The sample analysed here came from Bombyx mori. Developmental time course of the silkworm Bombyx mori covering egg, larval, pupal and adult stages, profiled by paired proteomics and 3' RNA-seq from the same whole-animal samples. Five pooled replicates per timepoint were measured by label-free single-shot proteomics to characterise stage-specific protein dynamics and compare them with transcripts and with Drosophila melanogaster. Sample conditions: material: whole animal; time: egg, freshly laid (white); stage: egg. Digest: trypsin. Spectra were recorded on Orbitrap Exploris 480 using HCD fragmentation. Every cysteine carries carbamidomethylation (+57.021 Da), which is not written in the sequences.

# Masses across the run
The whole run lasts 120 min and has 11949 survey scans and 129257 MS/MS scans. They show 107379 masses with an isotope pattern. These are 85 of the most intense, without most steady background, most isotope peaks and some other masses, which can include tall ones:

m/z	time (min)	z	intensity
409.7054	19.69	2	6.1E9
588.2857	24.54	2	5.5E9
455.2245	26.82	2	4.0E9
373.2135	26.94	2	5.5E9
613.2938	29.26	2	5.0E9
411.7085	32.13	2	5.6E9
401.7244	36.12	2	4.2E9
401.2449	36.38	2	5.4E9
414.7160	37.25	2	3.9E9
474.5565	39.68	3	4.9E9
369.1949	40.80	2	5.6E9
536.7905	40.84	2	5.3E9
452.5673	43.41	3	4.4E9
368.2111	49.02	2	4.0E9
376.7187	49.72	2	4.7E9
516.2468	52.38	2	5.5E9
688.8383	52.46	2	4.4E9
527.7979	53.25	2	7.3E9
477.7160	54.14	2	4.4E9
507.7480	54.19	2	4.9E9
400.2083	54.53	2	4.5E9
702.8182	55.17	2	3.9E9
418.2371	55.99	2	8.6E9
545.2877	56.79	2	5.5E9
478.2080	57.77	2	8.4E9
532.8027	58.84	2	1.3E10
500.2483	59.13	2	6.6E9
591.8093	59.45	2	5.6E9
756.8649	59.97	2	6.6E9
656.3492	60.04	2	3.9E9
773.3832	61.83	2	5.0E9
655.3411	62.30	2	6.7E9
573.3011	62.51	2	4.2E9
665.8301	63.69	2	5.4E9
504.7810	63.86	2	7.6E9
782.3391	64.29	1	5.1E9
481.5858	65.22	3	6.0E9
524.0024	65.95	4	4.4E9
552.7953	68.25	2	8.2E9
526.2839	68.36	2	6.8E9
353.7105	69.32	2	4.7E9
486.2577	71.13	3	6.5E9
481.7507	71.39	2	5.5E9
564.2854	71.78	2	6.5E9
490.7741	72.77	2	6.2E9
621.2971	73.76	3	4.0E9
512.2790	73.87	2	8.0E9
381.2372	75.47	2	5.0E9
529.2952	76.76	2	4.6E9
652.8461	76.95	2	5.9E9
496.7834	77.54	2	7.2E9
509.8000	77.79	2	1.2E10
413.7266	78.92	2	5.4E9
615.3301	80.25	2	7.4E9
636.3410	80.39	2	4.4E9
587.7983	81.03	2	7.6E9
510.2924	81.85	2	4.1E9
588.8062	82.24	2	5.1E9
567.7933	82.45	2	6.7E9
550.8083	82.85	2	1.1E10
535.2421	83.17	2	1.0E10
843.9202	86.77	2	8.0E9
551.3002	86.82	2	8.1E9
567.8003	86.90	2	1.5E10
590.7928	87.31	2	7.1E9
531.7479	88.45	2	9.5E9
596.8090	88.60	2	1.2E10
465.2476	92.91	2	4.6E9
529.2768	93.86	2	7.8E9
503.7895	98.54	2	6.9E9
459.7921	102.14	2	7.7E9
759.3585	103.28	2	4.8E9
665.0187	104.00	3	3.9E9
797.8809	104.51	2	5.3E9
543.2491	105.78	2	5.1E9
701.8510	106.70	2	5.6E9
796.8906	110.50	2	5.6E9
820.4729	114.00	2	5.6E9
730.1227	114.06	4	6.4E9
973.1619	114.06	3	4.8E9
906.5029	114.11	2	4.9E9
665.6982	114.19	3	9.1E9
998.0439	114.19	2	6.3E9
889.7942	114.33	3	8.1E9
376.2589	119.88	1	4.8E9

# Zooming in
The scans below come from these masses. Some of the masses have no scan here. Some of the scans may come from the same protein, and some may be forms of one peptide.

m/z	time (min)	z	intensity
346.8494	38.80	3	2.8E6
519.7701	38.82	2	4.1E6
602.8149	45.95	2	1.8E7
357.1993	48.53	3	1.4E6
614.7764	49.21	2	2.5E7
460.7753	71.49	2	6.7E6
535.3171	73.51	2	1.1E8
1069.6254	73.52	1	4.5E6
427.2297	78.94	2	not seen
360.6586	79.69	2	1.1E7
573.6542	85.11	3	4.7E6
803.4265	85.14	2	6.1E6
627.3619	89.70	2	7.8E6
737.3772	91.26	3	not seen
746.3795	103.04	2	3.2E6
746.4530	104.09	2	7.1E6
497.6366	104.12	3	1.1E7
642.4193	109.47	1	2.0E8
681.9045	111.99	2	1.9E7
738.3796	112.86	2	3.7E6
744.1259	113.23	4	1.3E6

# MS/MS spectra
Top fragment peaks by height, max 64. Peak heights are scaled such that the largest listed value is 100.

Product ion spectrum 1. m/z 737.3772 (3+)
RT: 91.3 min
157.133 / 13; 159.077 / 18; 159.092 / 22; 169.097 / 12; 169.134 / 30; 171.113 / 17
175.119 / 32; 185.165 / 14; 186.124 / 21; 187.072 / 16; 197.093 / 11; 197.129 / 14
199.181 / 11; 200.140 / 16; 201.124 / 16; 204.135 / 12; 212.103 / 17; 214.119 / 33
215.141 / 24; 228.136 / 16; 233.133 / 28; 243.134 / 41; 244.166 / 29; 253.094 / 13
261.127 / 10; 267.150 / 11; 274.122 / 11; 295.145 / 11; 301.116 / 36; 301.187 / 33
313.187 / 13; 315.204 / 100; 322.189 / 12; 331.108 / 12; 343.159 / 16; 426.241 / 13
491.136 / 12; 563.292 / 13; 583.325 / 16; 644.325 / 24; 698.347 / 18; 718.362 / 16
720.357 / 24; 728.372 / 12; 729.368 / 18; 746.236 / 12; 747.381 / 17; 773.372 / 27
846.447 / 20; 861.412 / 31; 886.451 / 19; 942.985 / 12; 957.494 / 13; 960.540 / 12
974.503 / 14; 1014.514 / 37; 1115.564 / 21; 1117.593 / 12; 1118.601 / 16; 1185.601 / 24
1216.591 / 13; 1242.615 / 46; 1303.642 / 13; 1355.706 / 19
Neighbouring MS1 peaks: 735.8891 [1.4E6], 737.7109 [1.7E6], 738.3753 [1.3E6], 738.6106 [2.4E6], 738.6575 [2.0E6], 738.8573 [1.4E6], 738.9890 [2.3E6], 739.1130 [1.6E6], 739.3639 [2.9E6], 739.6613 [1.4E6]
What each peak is: 583.325 y5 | 698.347 y6 +D | 861.412 y7 +Y | 974.503 y8 +L | 1185.601 y10 +PN | 1242.615 y11 +G | 1355.706 y12 +I | 187.072 b2 +AD | 301.116 b3 +N | 159.077 a2
Call: ADNLEVNVIGPNLYDEGHIK (very likely, 90%)
From: Ku domain-containing protein (A0A8R2M6E9)

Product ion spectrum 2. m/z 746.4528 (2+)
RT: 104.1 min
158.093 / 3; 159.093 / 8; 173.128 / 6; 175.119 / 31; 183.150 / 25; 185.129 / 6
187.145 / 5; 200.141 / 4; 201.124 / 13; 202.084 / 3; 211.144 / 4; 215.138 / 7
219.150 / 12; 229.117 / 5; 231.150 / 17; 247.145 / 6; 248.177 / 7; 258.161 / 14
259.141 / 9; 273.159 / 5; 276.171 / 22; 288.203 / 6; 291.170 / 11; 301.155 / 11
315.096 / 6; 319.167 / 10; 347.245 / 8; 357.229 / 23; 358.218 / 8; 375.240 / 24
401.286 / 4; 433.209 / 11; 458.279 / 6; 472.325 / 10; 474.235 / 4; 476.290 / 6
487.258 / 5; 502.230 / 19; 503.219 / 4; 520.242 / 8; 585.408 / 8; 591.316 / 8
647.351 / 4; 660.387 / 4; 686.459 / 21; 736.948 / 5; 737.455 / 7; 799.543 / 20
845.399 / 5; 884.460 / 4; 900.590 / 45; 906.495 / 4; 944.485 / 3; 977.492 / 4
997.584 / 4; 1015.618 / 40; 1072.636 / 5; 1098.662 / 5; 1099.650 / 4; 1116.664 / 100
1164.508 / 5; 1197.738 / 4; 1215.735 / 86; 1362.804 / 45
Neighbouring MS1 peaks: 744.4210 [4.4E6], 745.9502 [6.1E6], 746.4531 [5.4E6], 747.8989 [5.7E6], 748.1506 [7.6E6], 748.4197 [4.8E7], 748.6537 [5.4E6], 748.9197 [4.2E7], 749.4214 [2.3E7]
What each peak is: 175.119 y1 +R | 288.203 y2 +L | 401.286 y3 +I | 472.325 y4 +A | 585.408 y5 +L | 686.459 y6 +T | 799.543 y7 +L | 900.590 y8 +T | 1015.618 y9 +D | 1116.664 y10 +T | 1215.735 y11 +V | 1362.804 y12 +F | 276.171 b2 +KF | 375.240 b3 +V | 476.290 b4 +T | 591.316 b5 +D | 906.495 b8 +TLT | 158.093 y1-NH3 | 1098.662 y10-H2O | 258.161 b2-H2O | 259.141 b2-NH3 | 357.229 b3-H2O | 458.279 b4-H2O | 248.177 a2 | 347.245 a3 | 736.948 prec-H2O(2+) | 173.128 internal VT-CO | 185.129 internal LA | 187.145 internal TL-CO | 201.124 internal VT | 215.138 internal TL | 219.150 internal FV-CO | 247.145 internal FV | 737.455 prec-H2O(2+) M+1
Call: KFVTDTLTLAILR picked at isotope +1 (near certain, 99%)
From: proteasome endopeptidase complex (101745852, A0A8R2AJY8)

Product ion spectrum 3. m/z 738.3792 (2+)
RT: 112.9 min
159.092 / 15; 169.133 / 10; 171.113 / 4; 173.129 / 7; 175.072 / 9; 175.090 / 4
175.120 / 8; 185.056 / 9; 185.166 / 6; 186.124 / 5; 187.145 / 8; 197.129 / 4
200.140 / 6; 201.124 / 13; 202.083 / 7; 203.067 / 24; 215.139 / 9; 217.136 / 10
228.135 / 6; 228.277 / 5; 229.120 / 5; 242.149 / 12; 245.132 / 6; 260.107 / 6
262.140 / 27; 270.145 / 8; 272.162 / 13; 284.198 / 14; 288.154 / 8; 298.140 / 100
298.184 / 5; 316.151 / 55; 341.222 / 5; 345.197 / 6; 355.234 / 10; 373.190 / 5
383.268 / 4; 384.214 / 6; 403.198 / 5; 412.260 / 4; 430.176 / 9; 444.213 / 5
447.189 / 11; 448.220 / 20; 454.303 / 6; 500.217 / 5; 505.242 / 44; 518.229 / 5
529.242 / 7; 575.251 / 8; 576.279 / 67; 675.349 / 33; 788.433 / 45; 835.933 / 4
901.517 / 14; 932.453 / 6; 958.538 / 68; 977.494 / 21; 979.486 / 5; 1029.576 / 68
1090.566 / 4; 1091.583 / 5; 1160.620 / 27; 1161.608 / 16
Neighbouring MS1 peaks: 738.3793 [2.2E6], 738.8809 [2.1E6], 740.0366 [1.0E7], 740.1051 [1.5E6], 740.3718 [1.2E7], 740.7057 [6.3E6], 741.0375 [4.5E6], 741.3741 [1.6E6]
What each peak is: 262.140 y2 +DK | 448.220 y3 +W | 505.242 y4 +G | 576.279 y5 +A | 675.349 y6 +V | 788.433 y7 +L | 901.517 y8 +I | 958.538 y9 +G | 1029.576 y10 +A | 1160.620 y11 +M | 203.067 b2 +DS | 316.151 b3 +L | 447.189 b4 +M | 518.229 b5 +A | 575.251 b6 +G | 185.056 b2-H2O | 298.140 b3-H2O | 500.217 b5-H2O | 175.072 a2 | 288.154 a3 | 171.113 internal GI | 173.129 internal SL-CO | 201.124 internal SL | 217.136 internal LM-CO | 228.135 internal VAG | 242.149 internal AGI | 245.132 internal LM | 260.107 internal MAG | 284.198 internal GIL | 341.222 internal LVAG | 355.234 internal AGIL | 373.190 internal LMAG | 383.268 internal GILV | 430.176 internal AGWD | 159.092 Imm-W
Call: DSLMAGILVAGWDK (near certain, 99%)
From: proteasome endopeptidase complex (101745852, A0A8R2AJY8)

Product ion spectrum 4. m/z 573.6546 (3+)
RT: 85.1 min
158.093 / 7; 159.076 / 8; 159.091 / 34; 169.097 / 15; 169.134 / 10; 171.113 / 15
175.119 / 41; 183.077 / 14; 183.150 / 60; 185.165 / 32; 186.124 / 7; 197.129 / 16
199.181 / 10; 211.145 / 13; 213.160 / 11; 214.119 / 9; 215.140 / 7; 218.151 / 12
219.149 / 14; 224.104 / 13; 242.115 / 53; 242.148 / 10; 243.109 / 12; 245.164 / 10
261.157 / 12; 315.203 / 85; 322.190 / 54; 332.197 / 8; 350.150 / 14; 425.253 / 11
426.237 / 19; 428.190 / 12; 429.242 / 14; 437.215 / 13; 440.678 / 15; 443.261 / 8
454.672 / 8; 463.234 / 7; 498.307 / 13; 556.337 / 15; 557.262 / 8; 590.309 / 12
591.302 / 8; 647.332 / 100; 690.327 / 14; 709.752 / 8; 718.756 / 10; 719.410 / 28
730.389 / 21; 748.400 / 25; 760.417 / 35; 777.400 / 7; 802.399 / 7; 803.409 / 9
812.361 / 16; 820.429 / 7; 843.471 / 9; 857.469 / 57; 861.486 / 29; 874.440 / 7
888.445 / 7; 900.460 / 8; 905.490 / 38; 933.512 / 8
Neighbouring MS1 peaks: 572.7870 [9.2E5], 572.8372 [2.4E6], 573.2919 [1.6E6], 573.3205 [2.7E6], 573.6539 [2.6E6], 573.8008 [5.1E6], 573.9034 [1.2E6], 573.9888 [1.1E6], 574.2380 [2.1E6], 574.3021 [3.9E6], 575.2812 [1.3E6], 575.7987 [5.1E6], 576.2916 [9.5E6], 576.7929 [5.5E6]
What each peak is: 175.119 y1 +R | 590.309 y5 | 647.332 y6 +G | 760.417 y7 +I | 857.469 y8 +P | 429.242 y8(2+) | 186.124 b2 +KG | 498.307 b5 +AQI | 748.400 b7 +YS | 861.486 b8 +I | 158.093 y1-NH3 | 169.097 b2-NH3 | 730.389 b7-H2O | 843.471 b8-H2O
Call: KGAQIYSIPIGGMVQR picked at isotope +1 (near certain, 99%)
From: proteasome endopeptidase complex (101745852, A0A8R2AJY8)

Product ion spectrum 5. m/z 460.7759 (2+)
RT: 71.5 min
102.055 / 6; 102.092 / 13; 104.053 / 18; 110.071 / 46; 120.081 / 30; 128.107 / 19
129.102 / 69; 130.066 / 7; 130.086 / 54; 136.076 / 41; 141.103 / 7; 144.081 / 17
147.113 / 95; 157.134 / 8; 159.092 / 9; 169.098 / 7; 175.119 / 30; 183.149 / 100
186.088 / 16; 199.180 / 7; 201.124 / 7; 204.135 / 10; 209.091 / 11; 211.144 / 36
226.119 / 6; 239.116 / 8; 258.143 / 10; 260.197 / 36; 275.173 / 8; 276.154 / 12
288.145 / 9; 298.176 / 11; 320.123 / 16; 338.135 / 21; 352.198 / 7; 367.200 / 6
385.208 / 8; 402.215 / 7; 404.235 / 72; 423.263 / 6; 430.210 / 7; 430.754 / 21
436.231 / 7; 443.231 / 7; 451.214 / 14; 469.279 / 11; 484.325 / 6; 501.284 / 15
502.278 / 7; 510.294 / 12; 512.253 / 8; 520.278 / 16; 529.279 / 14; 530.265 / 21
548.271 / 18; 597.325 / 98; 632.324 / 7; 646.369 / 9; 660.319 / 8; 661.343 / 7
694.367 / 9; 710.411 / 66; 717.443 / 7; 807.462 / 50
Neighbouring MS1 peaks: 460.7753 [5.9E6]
What each peak is: 147.113 y1 +K | 260.197 y2 +I | 423.263 y3 +Y | 510.294 y4 +S | 597.325 y5 +S | 710.411 y6 +I | 807.462 y7 +P | 404.235 y7(2+) | 211.144 b2 +IP | 129.102 y1-H2O | 130.086 y1-NH3 | 183.149 a2 | 201.124 internal IS | 298.176 internal PIS | 320.123 internal SSY-H2O | 338.135 internal SSY | 385.208 internal PISS | 548.271 internal PISSY | 136.076 Imm-Y
Call: IPISSYIK (near certain, 99%)
From: Ku domain-containing protein (A0A8R2M6E9)

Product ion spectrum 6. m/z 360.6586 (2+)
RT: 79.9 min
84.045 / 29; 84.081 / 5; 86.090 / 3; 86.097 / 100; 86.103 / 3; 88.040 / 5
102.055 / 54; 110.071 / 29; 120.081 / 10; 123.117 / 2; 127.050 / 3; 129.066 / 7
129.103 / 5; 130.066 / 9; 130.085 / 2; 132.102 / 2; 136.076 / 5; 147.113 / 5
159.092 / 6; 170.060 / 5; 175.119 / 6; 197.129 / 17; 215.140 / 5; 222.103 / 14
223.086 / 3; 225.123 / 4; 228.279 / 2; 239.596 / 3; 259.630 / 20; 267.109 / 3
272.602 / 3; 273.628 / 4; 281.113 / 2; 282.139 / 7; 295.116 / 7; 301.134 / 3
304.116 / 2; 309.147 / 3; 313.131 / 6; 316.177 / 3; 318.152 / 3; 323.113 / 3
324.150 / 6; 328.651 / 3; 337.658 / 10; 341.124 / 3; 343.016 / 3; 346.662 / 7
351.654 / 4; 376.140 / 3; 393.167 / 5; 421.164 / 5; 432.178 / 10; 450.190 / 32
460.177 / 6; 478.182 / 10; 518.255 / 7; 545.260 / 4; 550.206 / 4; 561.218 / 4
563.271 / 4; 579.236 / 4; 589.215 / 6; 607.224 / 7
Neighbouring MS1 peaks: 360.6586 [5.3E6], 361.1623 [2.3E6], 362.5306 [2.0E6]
What each peak is: none
Call: unknown

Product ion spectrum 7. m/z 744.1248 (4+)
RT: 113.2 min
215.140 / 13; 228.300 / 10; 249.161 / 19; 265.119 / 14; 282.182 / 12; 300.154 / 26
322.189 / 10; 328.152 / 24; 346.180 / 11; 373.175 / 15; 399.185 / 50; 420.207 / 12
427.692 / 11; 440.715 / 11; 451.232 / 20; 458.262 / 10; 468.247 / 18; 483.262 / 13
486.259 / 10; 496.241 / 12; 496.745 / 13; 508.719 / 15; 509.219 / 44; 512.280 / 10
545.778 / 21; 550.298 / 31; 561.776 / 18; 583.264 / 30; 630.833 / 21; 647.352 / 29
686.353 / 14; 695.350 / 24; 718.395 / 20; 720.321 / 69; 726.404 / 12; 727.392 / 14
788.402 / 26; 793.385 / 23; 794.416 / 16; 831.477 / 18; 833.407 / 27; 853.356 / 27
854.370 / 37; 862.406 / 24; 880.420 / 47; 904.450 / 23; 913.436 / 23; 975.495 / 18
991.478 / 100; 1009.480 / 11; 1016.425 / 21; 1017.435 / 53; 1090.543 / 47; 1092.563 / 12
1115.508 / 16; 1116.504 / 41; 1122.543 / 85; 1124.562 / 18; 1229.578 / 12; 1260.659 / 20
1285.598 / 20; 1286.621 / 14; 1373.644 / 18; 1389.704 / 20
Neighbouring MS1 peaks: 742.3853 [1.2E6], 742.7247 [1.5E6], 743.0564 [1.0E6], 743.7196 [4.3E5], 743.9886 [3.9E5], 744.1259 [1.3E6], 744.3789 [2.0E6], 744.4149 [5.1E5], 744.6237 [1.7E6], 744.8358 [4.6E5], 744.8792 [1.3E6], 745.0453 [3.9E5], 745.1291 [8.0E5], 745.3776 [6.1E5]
What each peak is: 420.207 y3 +NMR | 583.264 y4 +Y | 720.321 y5 +H | 833.407 y6 +I | 904.450 y7 +A | 991.478 y8 +S | 496.241 y8(2+) | 1090.543 y9 +V | 545.778 y9(2+) | 1260.659 y11 +GL | 630.833 y11(2+) | 1389.704 y12 +E | 695.350 y12(2+) | 788.402 y14(2+) +SV | 451.232 b4 | 550.298 b5 +V | 793.385 b8 +GAD | 880.420 b9 +S | 440.715 b9(2+) | 1122.543 b11 +LE | 561.776 b11(2+) | 1285.598 b12 +Y | 686.353 y12-H2O(2+) | 862.406 b9-H2O | 975.495 b10-H2O | 300.154 internal EGL | 322.189 internal AIH | 373.175 internal SVEG | 496.745 y8(2+) M+1
Call: LAEHVGADSLEYLSVEGLVSAIHYNMR (near certain, 99%)
From: Amidophosphoribosyltransferase (A0A8R2R3B9)

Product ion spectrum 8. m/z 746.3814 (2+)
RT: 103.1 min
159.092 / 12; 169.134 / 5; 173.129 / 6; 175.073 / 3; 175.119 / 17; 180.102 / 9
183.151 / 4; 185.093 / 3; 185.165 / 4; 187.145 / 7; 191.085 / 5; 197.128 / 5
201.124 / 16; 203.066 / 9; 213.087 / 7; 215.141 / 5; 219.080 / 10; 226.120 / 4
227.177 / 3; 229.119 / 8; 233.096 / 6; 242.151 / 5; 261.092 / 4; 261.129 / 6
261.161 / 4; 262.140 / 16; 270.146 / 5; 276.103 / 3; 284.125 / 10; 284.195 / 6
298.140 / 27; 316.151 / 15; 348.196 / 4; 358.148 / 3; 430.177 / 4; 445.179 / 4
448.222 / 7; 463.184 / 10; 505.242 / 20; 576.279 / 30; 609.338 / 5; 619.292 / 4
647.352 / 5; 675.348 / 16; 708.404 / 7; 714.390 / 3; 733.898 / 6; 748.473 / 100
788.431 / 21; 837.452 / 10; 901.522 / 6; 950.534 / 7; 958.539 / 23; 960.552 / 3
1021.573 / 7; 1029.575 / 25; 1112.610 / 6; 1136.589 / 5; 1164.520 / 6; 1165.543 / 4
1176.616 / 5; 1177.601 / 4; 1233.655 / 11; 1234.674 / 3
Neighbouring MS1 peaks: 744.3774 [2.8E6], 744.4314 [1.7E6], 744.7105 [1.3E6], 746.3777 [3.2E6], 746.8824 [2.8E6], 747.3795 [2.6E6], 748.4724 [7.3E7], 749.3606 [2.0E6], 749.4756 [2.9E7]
Relative to scan 3, this peptide measures about 16.00 Da heavier. Shared peaks include that scan's y3, y4, y5, y6, y7, y8, y9 and y10. Moved by the same mass: scan 3's b4 to 463.184, y11 to 1176.616.
What each peak is: 262.140 y2 +DK | 448.222 y3 +W | 505.242 y4 +G | 576.279 y5 +A | 675.348 y6 +V | 788.431 y7 +L | 901.522 y8 +I | 958.539 y9 +G | 1029.575 y10 +A | 1176.616 y11 +M(ox) | 203.066 b2 +DS | 316.151 b3 +L | 463.184 b4 +M(ox) | 1112.610 y11-CH4SO | 298.140 b3-H2O | 445.179 b4-H2O | 175.073 a2 | 173.129 internal SL-CO | 191.085 internal M(ox)A-CO | 201.124 internal SL | 219.080 internal M(ox)A | 227.177 internal IL | 242.151 internal AGI | 261.129 internal LM(ox) | 276.103 internal M(ox)AG | 159.092 Imm-W
Call: DSLM(ox)AGILVAGWDK (near certain, 99%)
From: proteasome endopeptidase complex (101745852, A0A8R2AJY8)

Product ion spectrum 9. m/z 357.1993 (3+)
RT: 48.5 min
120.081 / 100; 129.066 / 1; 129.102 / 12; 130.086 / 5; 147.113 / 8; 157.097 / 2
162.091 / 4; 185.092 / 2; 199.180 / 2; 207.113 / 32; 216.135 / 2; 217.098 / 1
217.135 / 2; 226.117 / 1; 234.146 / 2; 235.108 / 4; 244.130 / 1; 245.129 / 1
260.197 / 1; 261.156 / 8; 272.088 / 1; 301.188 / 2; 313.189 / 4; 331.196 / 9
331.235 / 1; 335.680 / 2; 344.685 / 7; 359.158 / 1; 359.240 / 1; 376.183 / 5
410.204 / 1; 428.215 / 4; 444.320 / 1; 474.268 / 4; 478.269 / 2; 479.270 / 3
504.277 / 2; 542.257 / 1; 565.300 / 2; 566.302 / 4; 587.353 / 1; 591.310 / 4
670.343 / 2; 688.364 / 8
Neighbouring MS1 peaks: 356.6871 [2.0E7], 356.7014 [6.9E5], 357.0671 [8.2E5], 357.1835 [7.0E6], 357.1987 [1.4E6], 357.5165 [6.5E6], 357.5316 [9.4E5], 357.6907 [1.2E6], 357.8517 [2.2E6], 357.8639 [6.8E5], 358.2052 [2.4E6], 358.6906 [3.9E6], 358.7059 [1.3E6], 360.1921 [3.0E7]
What each peak is: none
Call: unassigned

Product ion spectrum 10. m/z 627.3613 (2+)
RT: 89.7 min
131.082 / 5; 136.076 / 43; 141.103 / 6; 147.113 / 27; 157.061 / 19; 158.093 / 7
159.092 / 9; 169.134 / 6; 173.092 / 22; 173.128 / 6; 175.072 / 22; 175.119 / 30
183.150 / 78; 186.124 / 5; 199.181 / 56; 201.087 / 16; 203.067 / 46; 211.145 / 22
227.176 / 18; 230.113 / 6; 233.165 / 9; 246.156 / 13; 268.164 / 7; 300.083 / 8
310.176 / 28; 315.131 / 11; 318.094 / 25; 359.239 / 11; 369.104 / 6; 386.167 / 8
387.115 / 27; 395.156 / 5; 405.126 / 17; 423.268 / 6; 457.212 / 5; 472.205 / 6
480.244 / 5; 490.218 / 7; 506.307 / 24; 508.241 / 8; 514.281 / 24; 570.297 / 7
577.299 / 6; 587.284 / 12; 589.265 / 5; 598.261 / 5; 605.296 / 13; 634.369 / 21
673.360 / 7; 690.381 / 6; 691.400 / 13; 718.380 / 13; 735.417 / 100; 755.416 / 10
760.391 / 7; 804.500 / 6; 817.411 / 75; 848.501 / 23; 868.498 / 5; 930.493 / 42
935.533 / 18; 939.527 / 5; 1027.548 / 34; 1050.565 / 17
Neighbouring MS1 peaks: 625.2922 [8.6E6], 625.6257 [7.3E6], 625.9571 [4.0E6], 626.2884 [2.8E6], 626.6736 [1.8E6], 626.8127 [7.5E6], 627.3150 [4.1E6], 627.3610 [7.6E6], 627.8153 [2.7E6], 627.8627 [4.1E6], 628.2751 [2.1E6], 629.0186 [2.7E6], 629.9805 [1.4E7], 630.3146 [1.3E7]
What each peak is: 147.113 y1 +K | 310.176 y2 +Y | 673.360 y5 +SYI | 760.391 y6 +S | 817.411 y7 +G | 930.493 y8 +L | 1027.548 y9 +P | 514.281 y9(2+) | 227.176 b2 +IL | 199.181 a2 | 268.164 internal PLG | 395.156 internal GSSY | 605.296 internal PLGSSY | 136.076 Imm-Y
Call: ILPLGSSYIYK (near certain, 99%)
From: Amidophosphoribosyltransferase (A0A8R2R3B9)

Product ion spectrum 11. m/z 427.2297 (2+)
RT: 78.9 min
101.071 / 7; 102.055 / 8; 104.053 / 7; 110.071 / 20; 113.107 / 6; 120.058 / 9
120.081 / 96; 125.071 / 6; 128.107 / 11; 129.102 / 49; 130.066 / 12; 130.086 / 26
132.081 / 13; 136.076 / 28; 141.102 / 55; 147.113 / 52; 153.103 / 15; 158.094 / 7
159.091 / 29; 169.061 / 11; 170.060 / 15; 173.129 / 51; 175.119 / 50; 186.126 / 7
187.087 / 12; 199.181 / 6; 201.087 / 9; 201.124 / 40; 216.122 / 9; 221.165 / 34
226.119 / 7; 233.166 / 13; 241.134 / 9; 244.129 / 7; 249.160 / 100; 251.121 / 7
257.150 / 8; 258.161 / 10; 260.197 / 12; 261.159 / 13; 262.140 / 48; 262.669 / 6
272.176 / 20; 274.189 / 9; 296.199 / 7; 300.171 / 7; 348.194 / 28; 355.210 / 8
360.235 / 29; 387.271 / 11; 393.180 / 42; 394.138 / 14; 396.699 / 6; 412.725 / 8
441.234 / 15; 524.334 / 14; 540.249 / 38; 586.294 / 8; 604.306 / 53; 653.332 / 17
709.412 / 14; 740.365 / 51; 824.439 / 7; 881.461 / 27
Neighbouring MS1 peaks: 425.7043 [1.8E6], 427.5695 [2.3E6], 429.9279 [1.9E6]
What each peak is: 147.113 y1 +K | 262.140 y2 +D | 393.180 y3 +M | 540.249 y4 +F | 653.332 y5 +L | 740.365 y6 +S | 201.124 b2 +IS | 129.102 y1-H2O | 130.086 y1-NH3 | 244.129 y2-H2O | 296.199 b3-H2O | 173.129 a2 | 348.194 internal SLF | 104.053 Imm-M | 120.081 Imm-F
Call: ISLFMDK (near certain, 99%)
From: Ku domain-containing protein (A0A8R2M6E9)

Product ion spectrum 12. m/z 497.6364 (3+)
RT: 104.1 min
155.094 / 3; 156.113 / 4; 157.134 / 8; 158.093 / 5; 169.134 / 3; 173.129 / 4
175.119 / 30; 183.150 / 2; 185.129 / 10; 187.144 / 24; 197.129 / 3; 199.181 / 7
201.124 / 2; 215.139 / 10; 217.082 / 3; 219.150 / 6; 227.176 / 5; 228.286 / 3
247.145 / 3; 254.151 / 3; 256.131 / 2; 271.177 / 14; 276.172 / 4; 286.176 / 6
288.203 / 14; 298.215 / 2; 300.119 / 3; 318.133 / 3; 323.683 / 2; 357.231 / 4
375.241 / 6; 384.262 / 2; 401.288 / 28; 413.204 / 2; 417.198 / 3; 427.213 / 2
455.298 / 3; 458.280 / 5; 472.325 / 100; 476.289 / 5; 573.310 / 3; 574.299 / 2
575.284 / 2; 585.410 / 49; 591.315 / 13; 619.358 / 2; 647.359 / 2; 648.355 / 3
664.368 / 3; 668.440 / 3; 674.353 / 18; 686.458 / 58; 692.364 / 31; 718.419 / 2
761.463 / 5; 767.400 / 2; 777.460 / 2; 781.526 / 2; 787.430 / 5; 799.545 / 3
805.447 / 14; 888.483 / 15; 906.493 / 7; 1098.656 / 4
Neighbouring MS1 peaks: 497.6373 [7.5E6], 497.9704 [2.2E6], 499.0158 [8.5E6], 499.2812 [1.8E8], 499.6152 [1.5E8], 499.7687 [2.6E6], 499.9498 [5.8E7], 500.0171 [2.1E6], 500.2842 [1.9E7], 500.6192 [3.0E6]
What each peak is: 175.119 y1 +R | 288.203 y2 +L | 401.288 y3 +I | 472.325 y4 +A | 585.410 y5 +L | 686.458 y6 +T | 799.545 y7 +L | 276.172 b2 +KF | 375.241 b3 +V | 476.289 b4 +T | 591.315 b5 +D | 692.364 b6 +T | 805.447 b7 +L | 906.493 b8 +T | 158.093 y1-NH3 | 271.177 y2-NH3 | 384.262 y3-NH3 | 455.298 y4-NH3 | 668.440 y6-H2O | 781.526 y7-H2O | 1098.656 y10-H2O | 357.231 b3-H2O | 458.280 b4-H2O | 573.310 b5-H2O | 674.353 b6-H2O | 787.430 b7-H2O | 888.483 b8-H2O | 664.368 a6 | 157.134 internal LA-CO | 173.129 internal VT-CO | 185.129 internal LA | 187.144 internal TL-CO | 197.129 internal TL-H2O | 199.181 internal IL-CO | 201.124 internal VT | 215.139 internal TL | 217.082 internal TD | 219.150 internal FV-CO | 227.176 internal IL | 247.145 internal FV | 286.176 internal TLA | 298.215 internal LAI | 300.119 internal TDT-H2O | 318.133 internal TDT | 417.198 internal VTDT
Call: KFVTDTLTLAILR (near certain, 99%)
From: proteasome endopeptidase complex (101745852, A0A8R2AJY8)

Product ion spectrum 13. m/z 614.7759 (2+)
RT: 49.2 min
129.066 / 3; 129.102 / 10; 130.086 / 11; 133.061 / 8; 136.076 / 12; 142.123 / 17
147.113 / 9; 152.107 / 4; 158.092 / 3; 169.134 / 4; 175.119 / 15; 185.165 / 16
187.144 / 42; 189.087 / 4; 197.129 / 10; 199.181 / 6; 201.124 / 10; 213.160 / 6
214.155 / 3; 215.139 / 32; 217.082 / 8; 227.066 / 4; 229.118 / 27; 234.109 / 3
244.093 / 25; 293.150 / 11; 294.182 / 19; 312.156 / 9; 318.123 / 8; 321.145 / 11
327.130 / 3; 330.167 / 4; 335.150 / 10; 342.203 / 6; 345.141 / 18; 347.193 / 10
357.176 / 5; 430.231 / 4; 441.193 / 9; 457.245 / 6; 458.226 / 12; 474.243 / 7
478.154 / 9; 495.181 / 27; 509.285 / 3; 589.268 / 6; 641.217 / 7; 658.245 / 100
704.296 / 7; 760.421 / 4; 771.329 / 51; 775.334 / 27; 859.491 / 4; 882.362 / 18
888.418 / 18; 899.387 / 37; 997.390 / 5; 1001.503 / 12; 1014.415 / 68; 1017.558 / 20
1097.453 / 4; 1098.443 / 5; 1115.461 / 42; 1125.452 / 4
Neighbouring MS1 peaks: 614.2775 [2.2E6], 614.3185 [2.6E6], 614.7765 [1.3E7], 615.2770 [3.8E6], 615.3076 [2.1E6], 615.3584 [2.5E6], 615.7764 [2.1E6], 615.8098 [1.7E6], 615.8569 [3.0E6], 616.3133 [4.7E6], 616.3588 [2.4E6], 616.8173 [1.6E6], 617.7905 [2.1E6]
What each peak is: 175.119 y1 +R | 335.150 y2 +C | 495.181 y3 +C | 658.245 y4 +Y | 771.329 y5 +I | 899.387 y6 +Q | 1014.415 y7 +D | 1115.461 y8 +T | 215.139 b2 +IT | 330.167 b3 +D | 458.226 b4 +Q | 158.092 y1-NH3 | 318.123 y2-NH3 | 478.154 y3-NH3 | 641.217 y4-NH3 | 882.362 y6-NH3 | 997.390 y7-NH3 | 1097.453 y8-H2O | 1098.443 y8-NH3 | 197.129 b2-H2O | 312.156 b3-H2O | 187.144 a2 | 430.231 a4 | 189.087 internal TD-CO | 217.082 internal TD | 244.093 internal DQ | 327.130 internal TDQ-H2O | 345.141 internal TDQ | 357.176 internal DQI | 136.076 Imm-Y
Call: ITDQIYCCR (near certain, 99%)
From: proteasome endopeptidase complex (101745852, A0A8R2AJY8)

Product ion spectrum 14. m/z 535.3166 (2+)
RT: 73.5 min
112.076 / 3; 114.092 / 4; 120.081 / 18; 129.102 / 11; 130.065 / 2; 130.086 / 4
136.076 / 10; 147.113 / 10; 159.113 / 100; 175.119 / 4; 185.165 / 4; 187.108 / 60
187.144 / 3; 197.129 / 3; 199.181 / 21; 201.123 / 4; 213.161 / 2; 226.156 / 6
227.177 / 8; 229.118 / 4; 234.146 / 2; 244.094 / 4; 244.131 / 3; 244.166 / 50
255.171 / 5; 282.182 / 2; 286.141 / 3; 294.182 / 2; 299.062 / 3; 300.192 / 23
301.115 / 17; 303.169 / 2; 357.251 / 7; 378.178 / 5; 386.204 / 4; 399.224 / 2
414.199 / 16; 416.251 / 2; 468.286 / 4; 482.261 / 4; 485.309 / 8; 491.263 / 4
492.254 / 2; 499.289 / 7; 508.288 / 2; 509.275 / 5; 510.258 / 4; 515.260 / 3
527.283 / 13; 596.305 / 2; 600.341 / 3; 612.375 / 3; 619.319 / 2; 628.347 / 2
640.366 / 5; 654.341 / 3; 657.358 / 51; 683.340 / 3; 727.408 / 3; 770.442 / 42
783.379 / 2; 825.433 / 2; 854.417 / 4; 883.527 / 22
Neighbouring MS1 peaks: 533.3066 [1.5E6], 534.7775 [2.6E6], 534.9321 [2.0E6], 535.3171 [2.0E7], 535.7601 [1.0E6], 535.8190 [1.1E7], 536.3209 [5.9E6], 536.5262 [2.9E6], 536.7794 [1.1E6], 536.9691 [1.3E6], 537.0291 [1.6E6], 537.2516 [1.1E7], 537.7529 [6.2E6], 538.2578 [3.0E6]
What each peak is: 147.113 y1 +K | 244.166 y2 +P | 357.251 y3 +L | 485.309 y4 +Q | 600.341 y5 +D | 657.358 y6 +G | 770.442 y7 +L | 883.527 y8 +I | 187.108 b2 +SV | 300.192 b3 +I | 129.102 y1-H2O | 130.086 y1-NH3 | 226.156 y2-H2O | 468.286 y4-NH3 | 282.182 b3-H2O | 159.113 a2 | 185.165 internal VI-CO | 199.181 internal IL-CO | 213.161 internal VI | 227.177 internal IL | 244.094 internal DQ | 286.141 internal LGD | 301.115 internal GDQ | 399.224 internal ILGD | 414.199 internal LGDQ
Call: SVILGDQLPK (near certain, 99%)
From: proteasome endopeptidase complex (101745852, A0A8R2AJY8)

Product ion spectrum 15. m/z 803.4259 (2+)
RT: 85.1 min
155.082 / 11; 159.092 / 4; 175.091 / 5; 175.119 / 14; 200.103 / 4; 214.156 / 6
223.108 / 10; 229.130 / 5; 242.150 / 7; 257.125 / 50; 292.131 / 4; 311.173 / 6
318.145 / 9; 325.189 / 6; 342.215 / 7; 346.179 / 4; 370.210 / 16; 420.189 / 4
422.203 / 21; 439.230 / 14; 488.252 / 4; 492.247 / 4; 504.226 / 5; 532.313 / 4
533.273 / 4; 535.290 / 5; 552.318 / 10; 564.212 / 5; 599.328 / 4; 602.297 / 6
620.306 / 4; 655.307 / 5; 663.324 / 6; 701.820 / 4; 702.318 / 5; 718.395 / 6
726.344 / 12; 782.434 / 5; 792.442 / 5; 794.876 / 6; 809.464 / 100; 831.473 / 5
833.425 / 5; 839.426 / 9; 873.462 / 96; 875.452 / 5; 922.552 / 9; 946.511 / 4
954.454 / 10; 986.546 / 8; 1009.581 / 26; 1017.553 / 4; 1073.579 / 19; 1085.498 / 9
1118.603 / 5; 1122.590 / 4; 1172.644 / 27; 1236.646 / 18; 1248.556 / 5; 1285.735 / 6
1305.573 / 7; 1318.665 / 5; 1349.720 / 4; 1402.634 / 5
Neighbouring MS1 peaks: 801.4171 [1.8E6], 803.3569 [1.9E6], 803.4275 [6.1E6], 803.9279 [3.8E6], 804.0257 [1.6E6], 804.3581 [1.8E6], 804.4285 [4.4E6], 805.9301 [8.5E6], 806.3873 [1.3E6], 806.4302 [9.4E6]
What each peak is: 175.119 y1 +R | 663.324 y6 | 873.462 y8 +PI | 986.546 y9 +I | 1073.579 y10 +S | 1236.646 y11 +Y | 1349.720 y12 +I | 257.125 b3 +GAQ | 370.210 b4 +I | 533.273 b5 +Y | 620.306 b6 +S | 599.328 y6-CH4SO | 809.464 y8-CH4SO | 922.552 y9-CH4SO | 1009.581 y10-CH4SO | 1172.644 y11-CH4SO | 1285.735 y12-CH4SO | 602.297 b6-H2O | 229.130 a3 | 342.215 a4 | 325.189 internal PIGG | 492.247 internal QIYS
Call: GAQIYSIPIGGM(ox)VQR (near certain, 99%)
From: proteasome endopeptidase complex (101745852, A0A8R2AJY8)
Further peaks fit a co-eluting peptide: AMPGYMDIAYTSER (2+), giving 655.307 y5 | 726.344 y6 | 839.426 y7 | 954.454 y8 | 1085.498 y9 | 1248.556 y10 | 1305.573 y11 | 1402.634 y12

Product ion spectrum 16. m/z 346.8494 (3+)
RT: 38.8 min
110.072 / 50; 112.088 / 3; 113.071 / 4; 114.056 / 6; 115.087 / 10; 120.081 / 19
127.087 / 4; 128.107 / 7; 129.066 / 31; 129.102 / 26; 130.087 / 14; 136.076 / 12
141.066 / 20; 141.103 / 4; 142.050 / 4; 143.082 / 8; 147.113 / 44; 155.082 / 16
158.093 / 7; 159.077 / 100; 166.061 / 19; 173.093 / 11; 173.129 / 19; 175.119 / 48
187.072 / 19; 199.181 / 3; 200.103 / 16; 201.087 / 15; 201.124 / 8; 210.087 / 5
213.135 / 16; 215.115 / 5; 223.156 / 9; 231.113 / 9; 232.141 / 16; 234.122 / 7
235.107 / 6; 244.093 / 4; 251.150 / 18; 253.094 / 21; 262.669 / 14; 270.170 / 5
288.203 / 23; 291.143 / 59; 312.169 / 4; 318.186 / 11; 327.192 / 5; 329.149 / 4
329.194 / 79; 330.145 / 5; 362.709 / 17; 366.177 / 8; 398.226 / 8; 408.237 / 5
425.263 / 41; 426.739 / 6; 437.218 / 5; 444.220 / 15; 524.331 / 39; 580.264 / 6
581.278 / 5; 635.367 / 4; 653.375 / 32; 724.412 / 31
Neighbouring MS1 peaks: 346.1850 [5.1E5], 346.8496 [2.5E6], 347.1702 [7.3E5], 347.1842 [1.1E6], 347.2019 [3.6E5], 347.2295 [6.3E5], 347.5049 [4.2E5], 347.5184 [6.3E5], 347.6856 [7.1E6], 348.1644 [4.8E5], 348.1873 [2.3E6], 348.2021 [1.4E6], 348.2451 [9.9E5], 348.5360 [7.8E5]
What each peak is: 175.119 y1 +R | 288.203 y2 +I | 425.263 y3 +H | 213.135 y3(2+) | 524.331 y4 +V | 262.669 y4(2+) | 653.375 y5 +E | 327.192 y5(2+) | 724.412 y6 +A | 362.709 y6(2+) | 398.226 y7(2+) +A | 426.739 y8(2+) +G | 187.072 b2 +DA | 244.093 b3 +G | 158.093 y1-NH3 | 408.237 y3-NH3 | 635.367 y5-H2O | 318.186 y5-H2O(2+) | 159.077 a2 | 115.087 internal AA-CO | 129.066 internal AG | 143.082 internal AA | 173.093 internal AE-CO | 200.103 internal AGA | 201.087 internal AE | 223.156 internal HI-CO | 251.150 internal HI | 366.177 internal EVH | 437.218 internal AEVH | 110.072 Imm-H | 112.088 Imm-R-NH3
Call: DAGAAEVHIR (near certain, 99%)
From: Amidophosphoribosyltransferase (A0A8R2R3B9)

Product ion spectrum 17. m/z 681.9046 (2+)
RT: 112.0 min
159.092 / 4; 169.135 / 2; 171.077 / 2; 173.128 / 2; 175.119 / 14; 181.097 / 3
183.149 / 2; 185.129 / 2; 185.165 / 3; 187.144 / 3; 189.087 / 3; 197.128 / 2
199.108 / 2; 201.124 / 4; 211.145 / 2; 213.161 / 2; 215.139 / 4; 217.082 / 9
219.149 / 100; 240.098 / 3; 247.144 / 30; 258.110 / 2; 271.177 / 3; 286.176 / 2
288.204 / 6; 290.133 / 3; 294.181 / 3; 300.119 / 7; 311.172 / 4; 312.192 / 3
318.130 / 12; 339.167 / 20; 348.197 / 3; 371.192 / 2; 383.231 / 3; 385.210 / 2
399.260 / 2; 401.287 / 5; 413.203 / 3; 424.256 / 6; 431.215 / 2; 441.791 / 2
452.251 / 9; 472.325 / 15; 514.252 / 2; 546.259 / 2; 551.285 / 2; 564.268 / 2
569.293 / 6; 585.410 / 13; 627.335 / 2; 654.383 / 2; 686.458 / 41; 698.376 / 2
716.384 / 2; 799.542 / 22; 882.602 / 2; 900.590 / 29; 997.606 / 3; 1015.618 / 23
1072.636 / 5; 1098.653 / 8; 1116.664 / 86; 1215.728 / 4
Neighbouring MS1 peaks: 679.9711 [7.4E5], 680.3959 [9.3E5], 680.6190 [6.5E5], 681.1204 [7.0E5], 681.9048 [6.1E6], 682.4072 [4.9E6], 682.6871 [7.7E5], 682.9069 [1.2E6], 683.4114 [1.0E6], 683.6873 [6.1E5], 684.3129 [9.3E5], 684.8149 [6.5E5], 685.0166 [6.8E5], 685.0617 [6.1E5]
Against scan 12, this peptide measures about 128.09 Da lighter. Shared peaks include scan 12's y1, y2, y3, y4, y5, y6 and y7. Moved by the same mass: scan 12's b3 to 247.144 (b2 here), b6 to 564.268 (b5 here).
What each peak is: 175.119 y1 +R | 288.204 y2 +L | 401.287 y3 +I | 472.325 y4 +A | 585.410 y5 +L | 686.458 y6 +T | 799.542 y7 +L | 900.590 y8 +T | 1015.618 y9 +D | 1116.664 y10 +T | 1215.728 y11 +V | 247.144 b2 +FV | 564.268 b5 +TDT | 271.177 y2-NH3 | 441.791 y8-H2O(2+) | 997.606 y9-H2O | 1098.653 y10-H2O | 546.259 b5-H2O | 219.149 a2 | 173.128 internal VT-CO | 185.129 internal LA | 187.144 internal TL-CO | 189.087 internal TD-CO | 197.128 internal TL-H2O | 201.124 internal VT | 215.139 internal TL | 217.082 internal TD | 286.176 internal TLA | 300.119 internal TDT-H2O | 318.130 internal TDT | 399.260 internal LTLA | 431.215 internal TDTL
Call: FVTDTLTLAILR (near certain, 99%)
From: proteasome endopeptidase complex (101745852, A0A8R2AJY8)

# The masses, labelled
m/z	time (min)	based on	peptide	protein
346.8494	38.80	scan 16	DAGAAEVHIR	Amidophosphoribosyltransferase (A0A8R2R3B9)
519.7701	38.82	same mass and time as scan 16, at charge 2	DAGAAEVHIR	Amidophosphoribosyltransferase (A0A8R2R3B9)
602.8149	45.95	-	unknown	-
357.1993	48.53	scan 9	unknown	-
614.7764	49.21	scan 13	ITDQIYCCR	proteasome endopeptidase complex (A0A8R2AJY8)
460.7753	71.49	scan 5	IPISSYIK	Ku domain-containing protein (A0A8R2M6E9)
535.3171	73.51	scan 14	SVILGDQLPK	proteasome endopeptidase complex (A0A8R2AJY8)
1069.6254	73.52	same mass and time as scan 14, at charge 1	SVILGDQLPK	proteasome endopeptidase complex (A0A8R2AJY8)
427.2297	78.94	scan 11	ISLFMDK	Ku domain-containing protein (A0A8R2M6E9)
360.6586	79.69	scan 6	unknown	-
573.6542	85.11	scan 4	KGAQIYSIPIGGMVQR picked at isotope +1	proteasome endopeptidase complex (A0A8R2AJY8)
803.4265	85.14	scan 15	GAQIYSIPIGGM(ox)VQR	proteasome endopeptidase complex (A0A8R2AJY8)
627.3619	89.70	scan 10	ILPLGSSYIYK	Amidophosphoribosyltransferase (A0A8R2R3B9)
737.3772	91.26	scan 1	ADNLEVNVIGPNLYDEGHIK	Ku domain-containing protein (A0A8R2M6E9)
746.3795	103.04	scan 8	DSLM(ox)AGILVAGWDK	proteasome endopeptidase complex (A0A8R2AJY8)
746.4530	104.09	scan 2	KFVTDTLTLAILR picked at isotope +1	proteasome endopeptidase complex (A0A8R2AJY8)
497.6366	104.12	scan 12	KFVTDTLTLAILR	proteasome endopeptidase complex (A0A8R2AJY8)
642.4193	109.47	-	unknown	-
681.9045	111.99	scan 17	FVTDTLTLAILR	proteasome endopeptidase complex (A0A8R2AJY8)
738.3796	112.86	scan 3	DSLMAGILVAGWDK	proteasome endopeptidase complex (A0A8R2AJY8)
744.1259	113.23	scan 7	LAEHVGADSLEYLSVEGLVSAIHYNMR	Amidophosphoribosyltransferase (A0A8R2R3B9)

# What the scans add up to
- Scans 1, 5 and 11: 3 peptides of Ku domain-containing protein (A0A8R2M6E9). These scans cover residues 159-178, 231-238 and 553-559 of its 704 residues.
- Scans 2, 3, 4, 8, 12, 13, 14, 15 and 17: 7 peptides of proteasome endopeptidase complex (101745852, A0A8R2AJY8). These scans cover residues 62-70, 117-130, 132-147, 179-191 and 212-221 of its 225 residues.
- Scans 7, 10 and 16: 3 peptides of Amidophosphoribosyltransferase (A0A8R2R3B9). These scans cover residues 258-268, 709-718 and 750-776 of its 804 residues.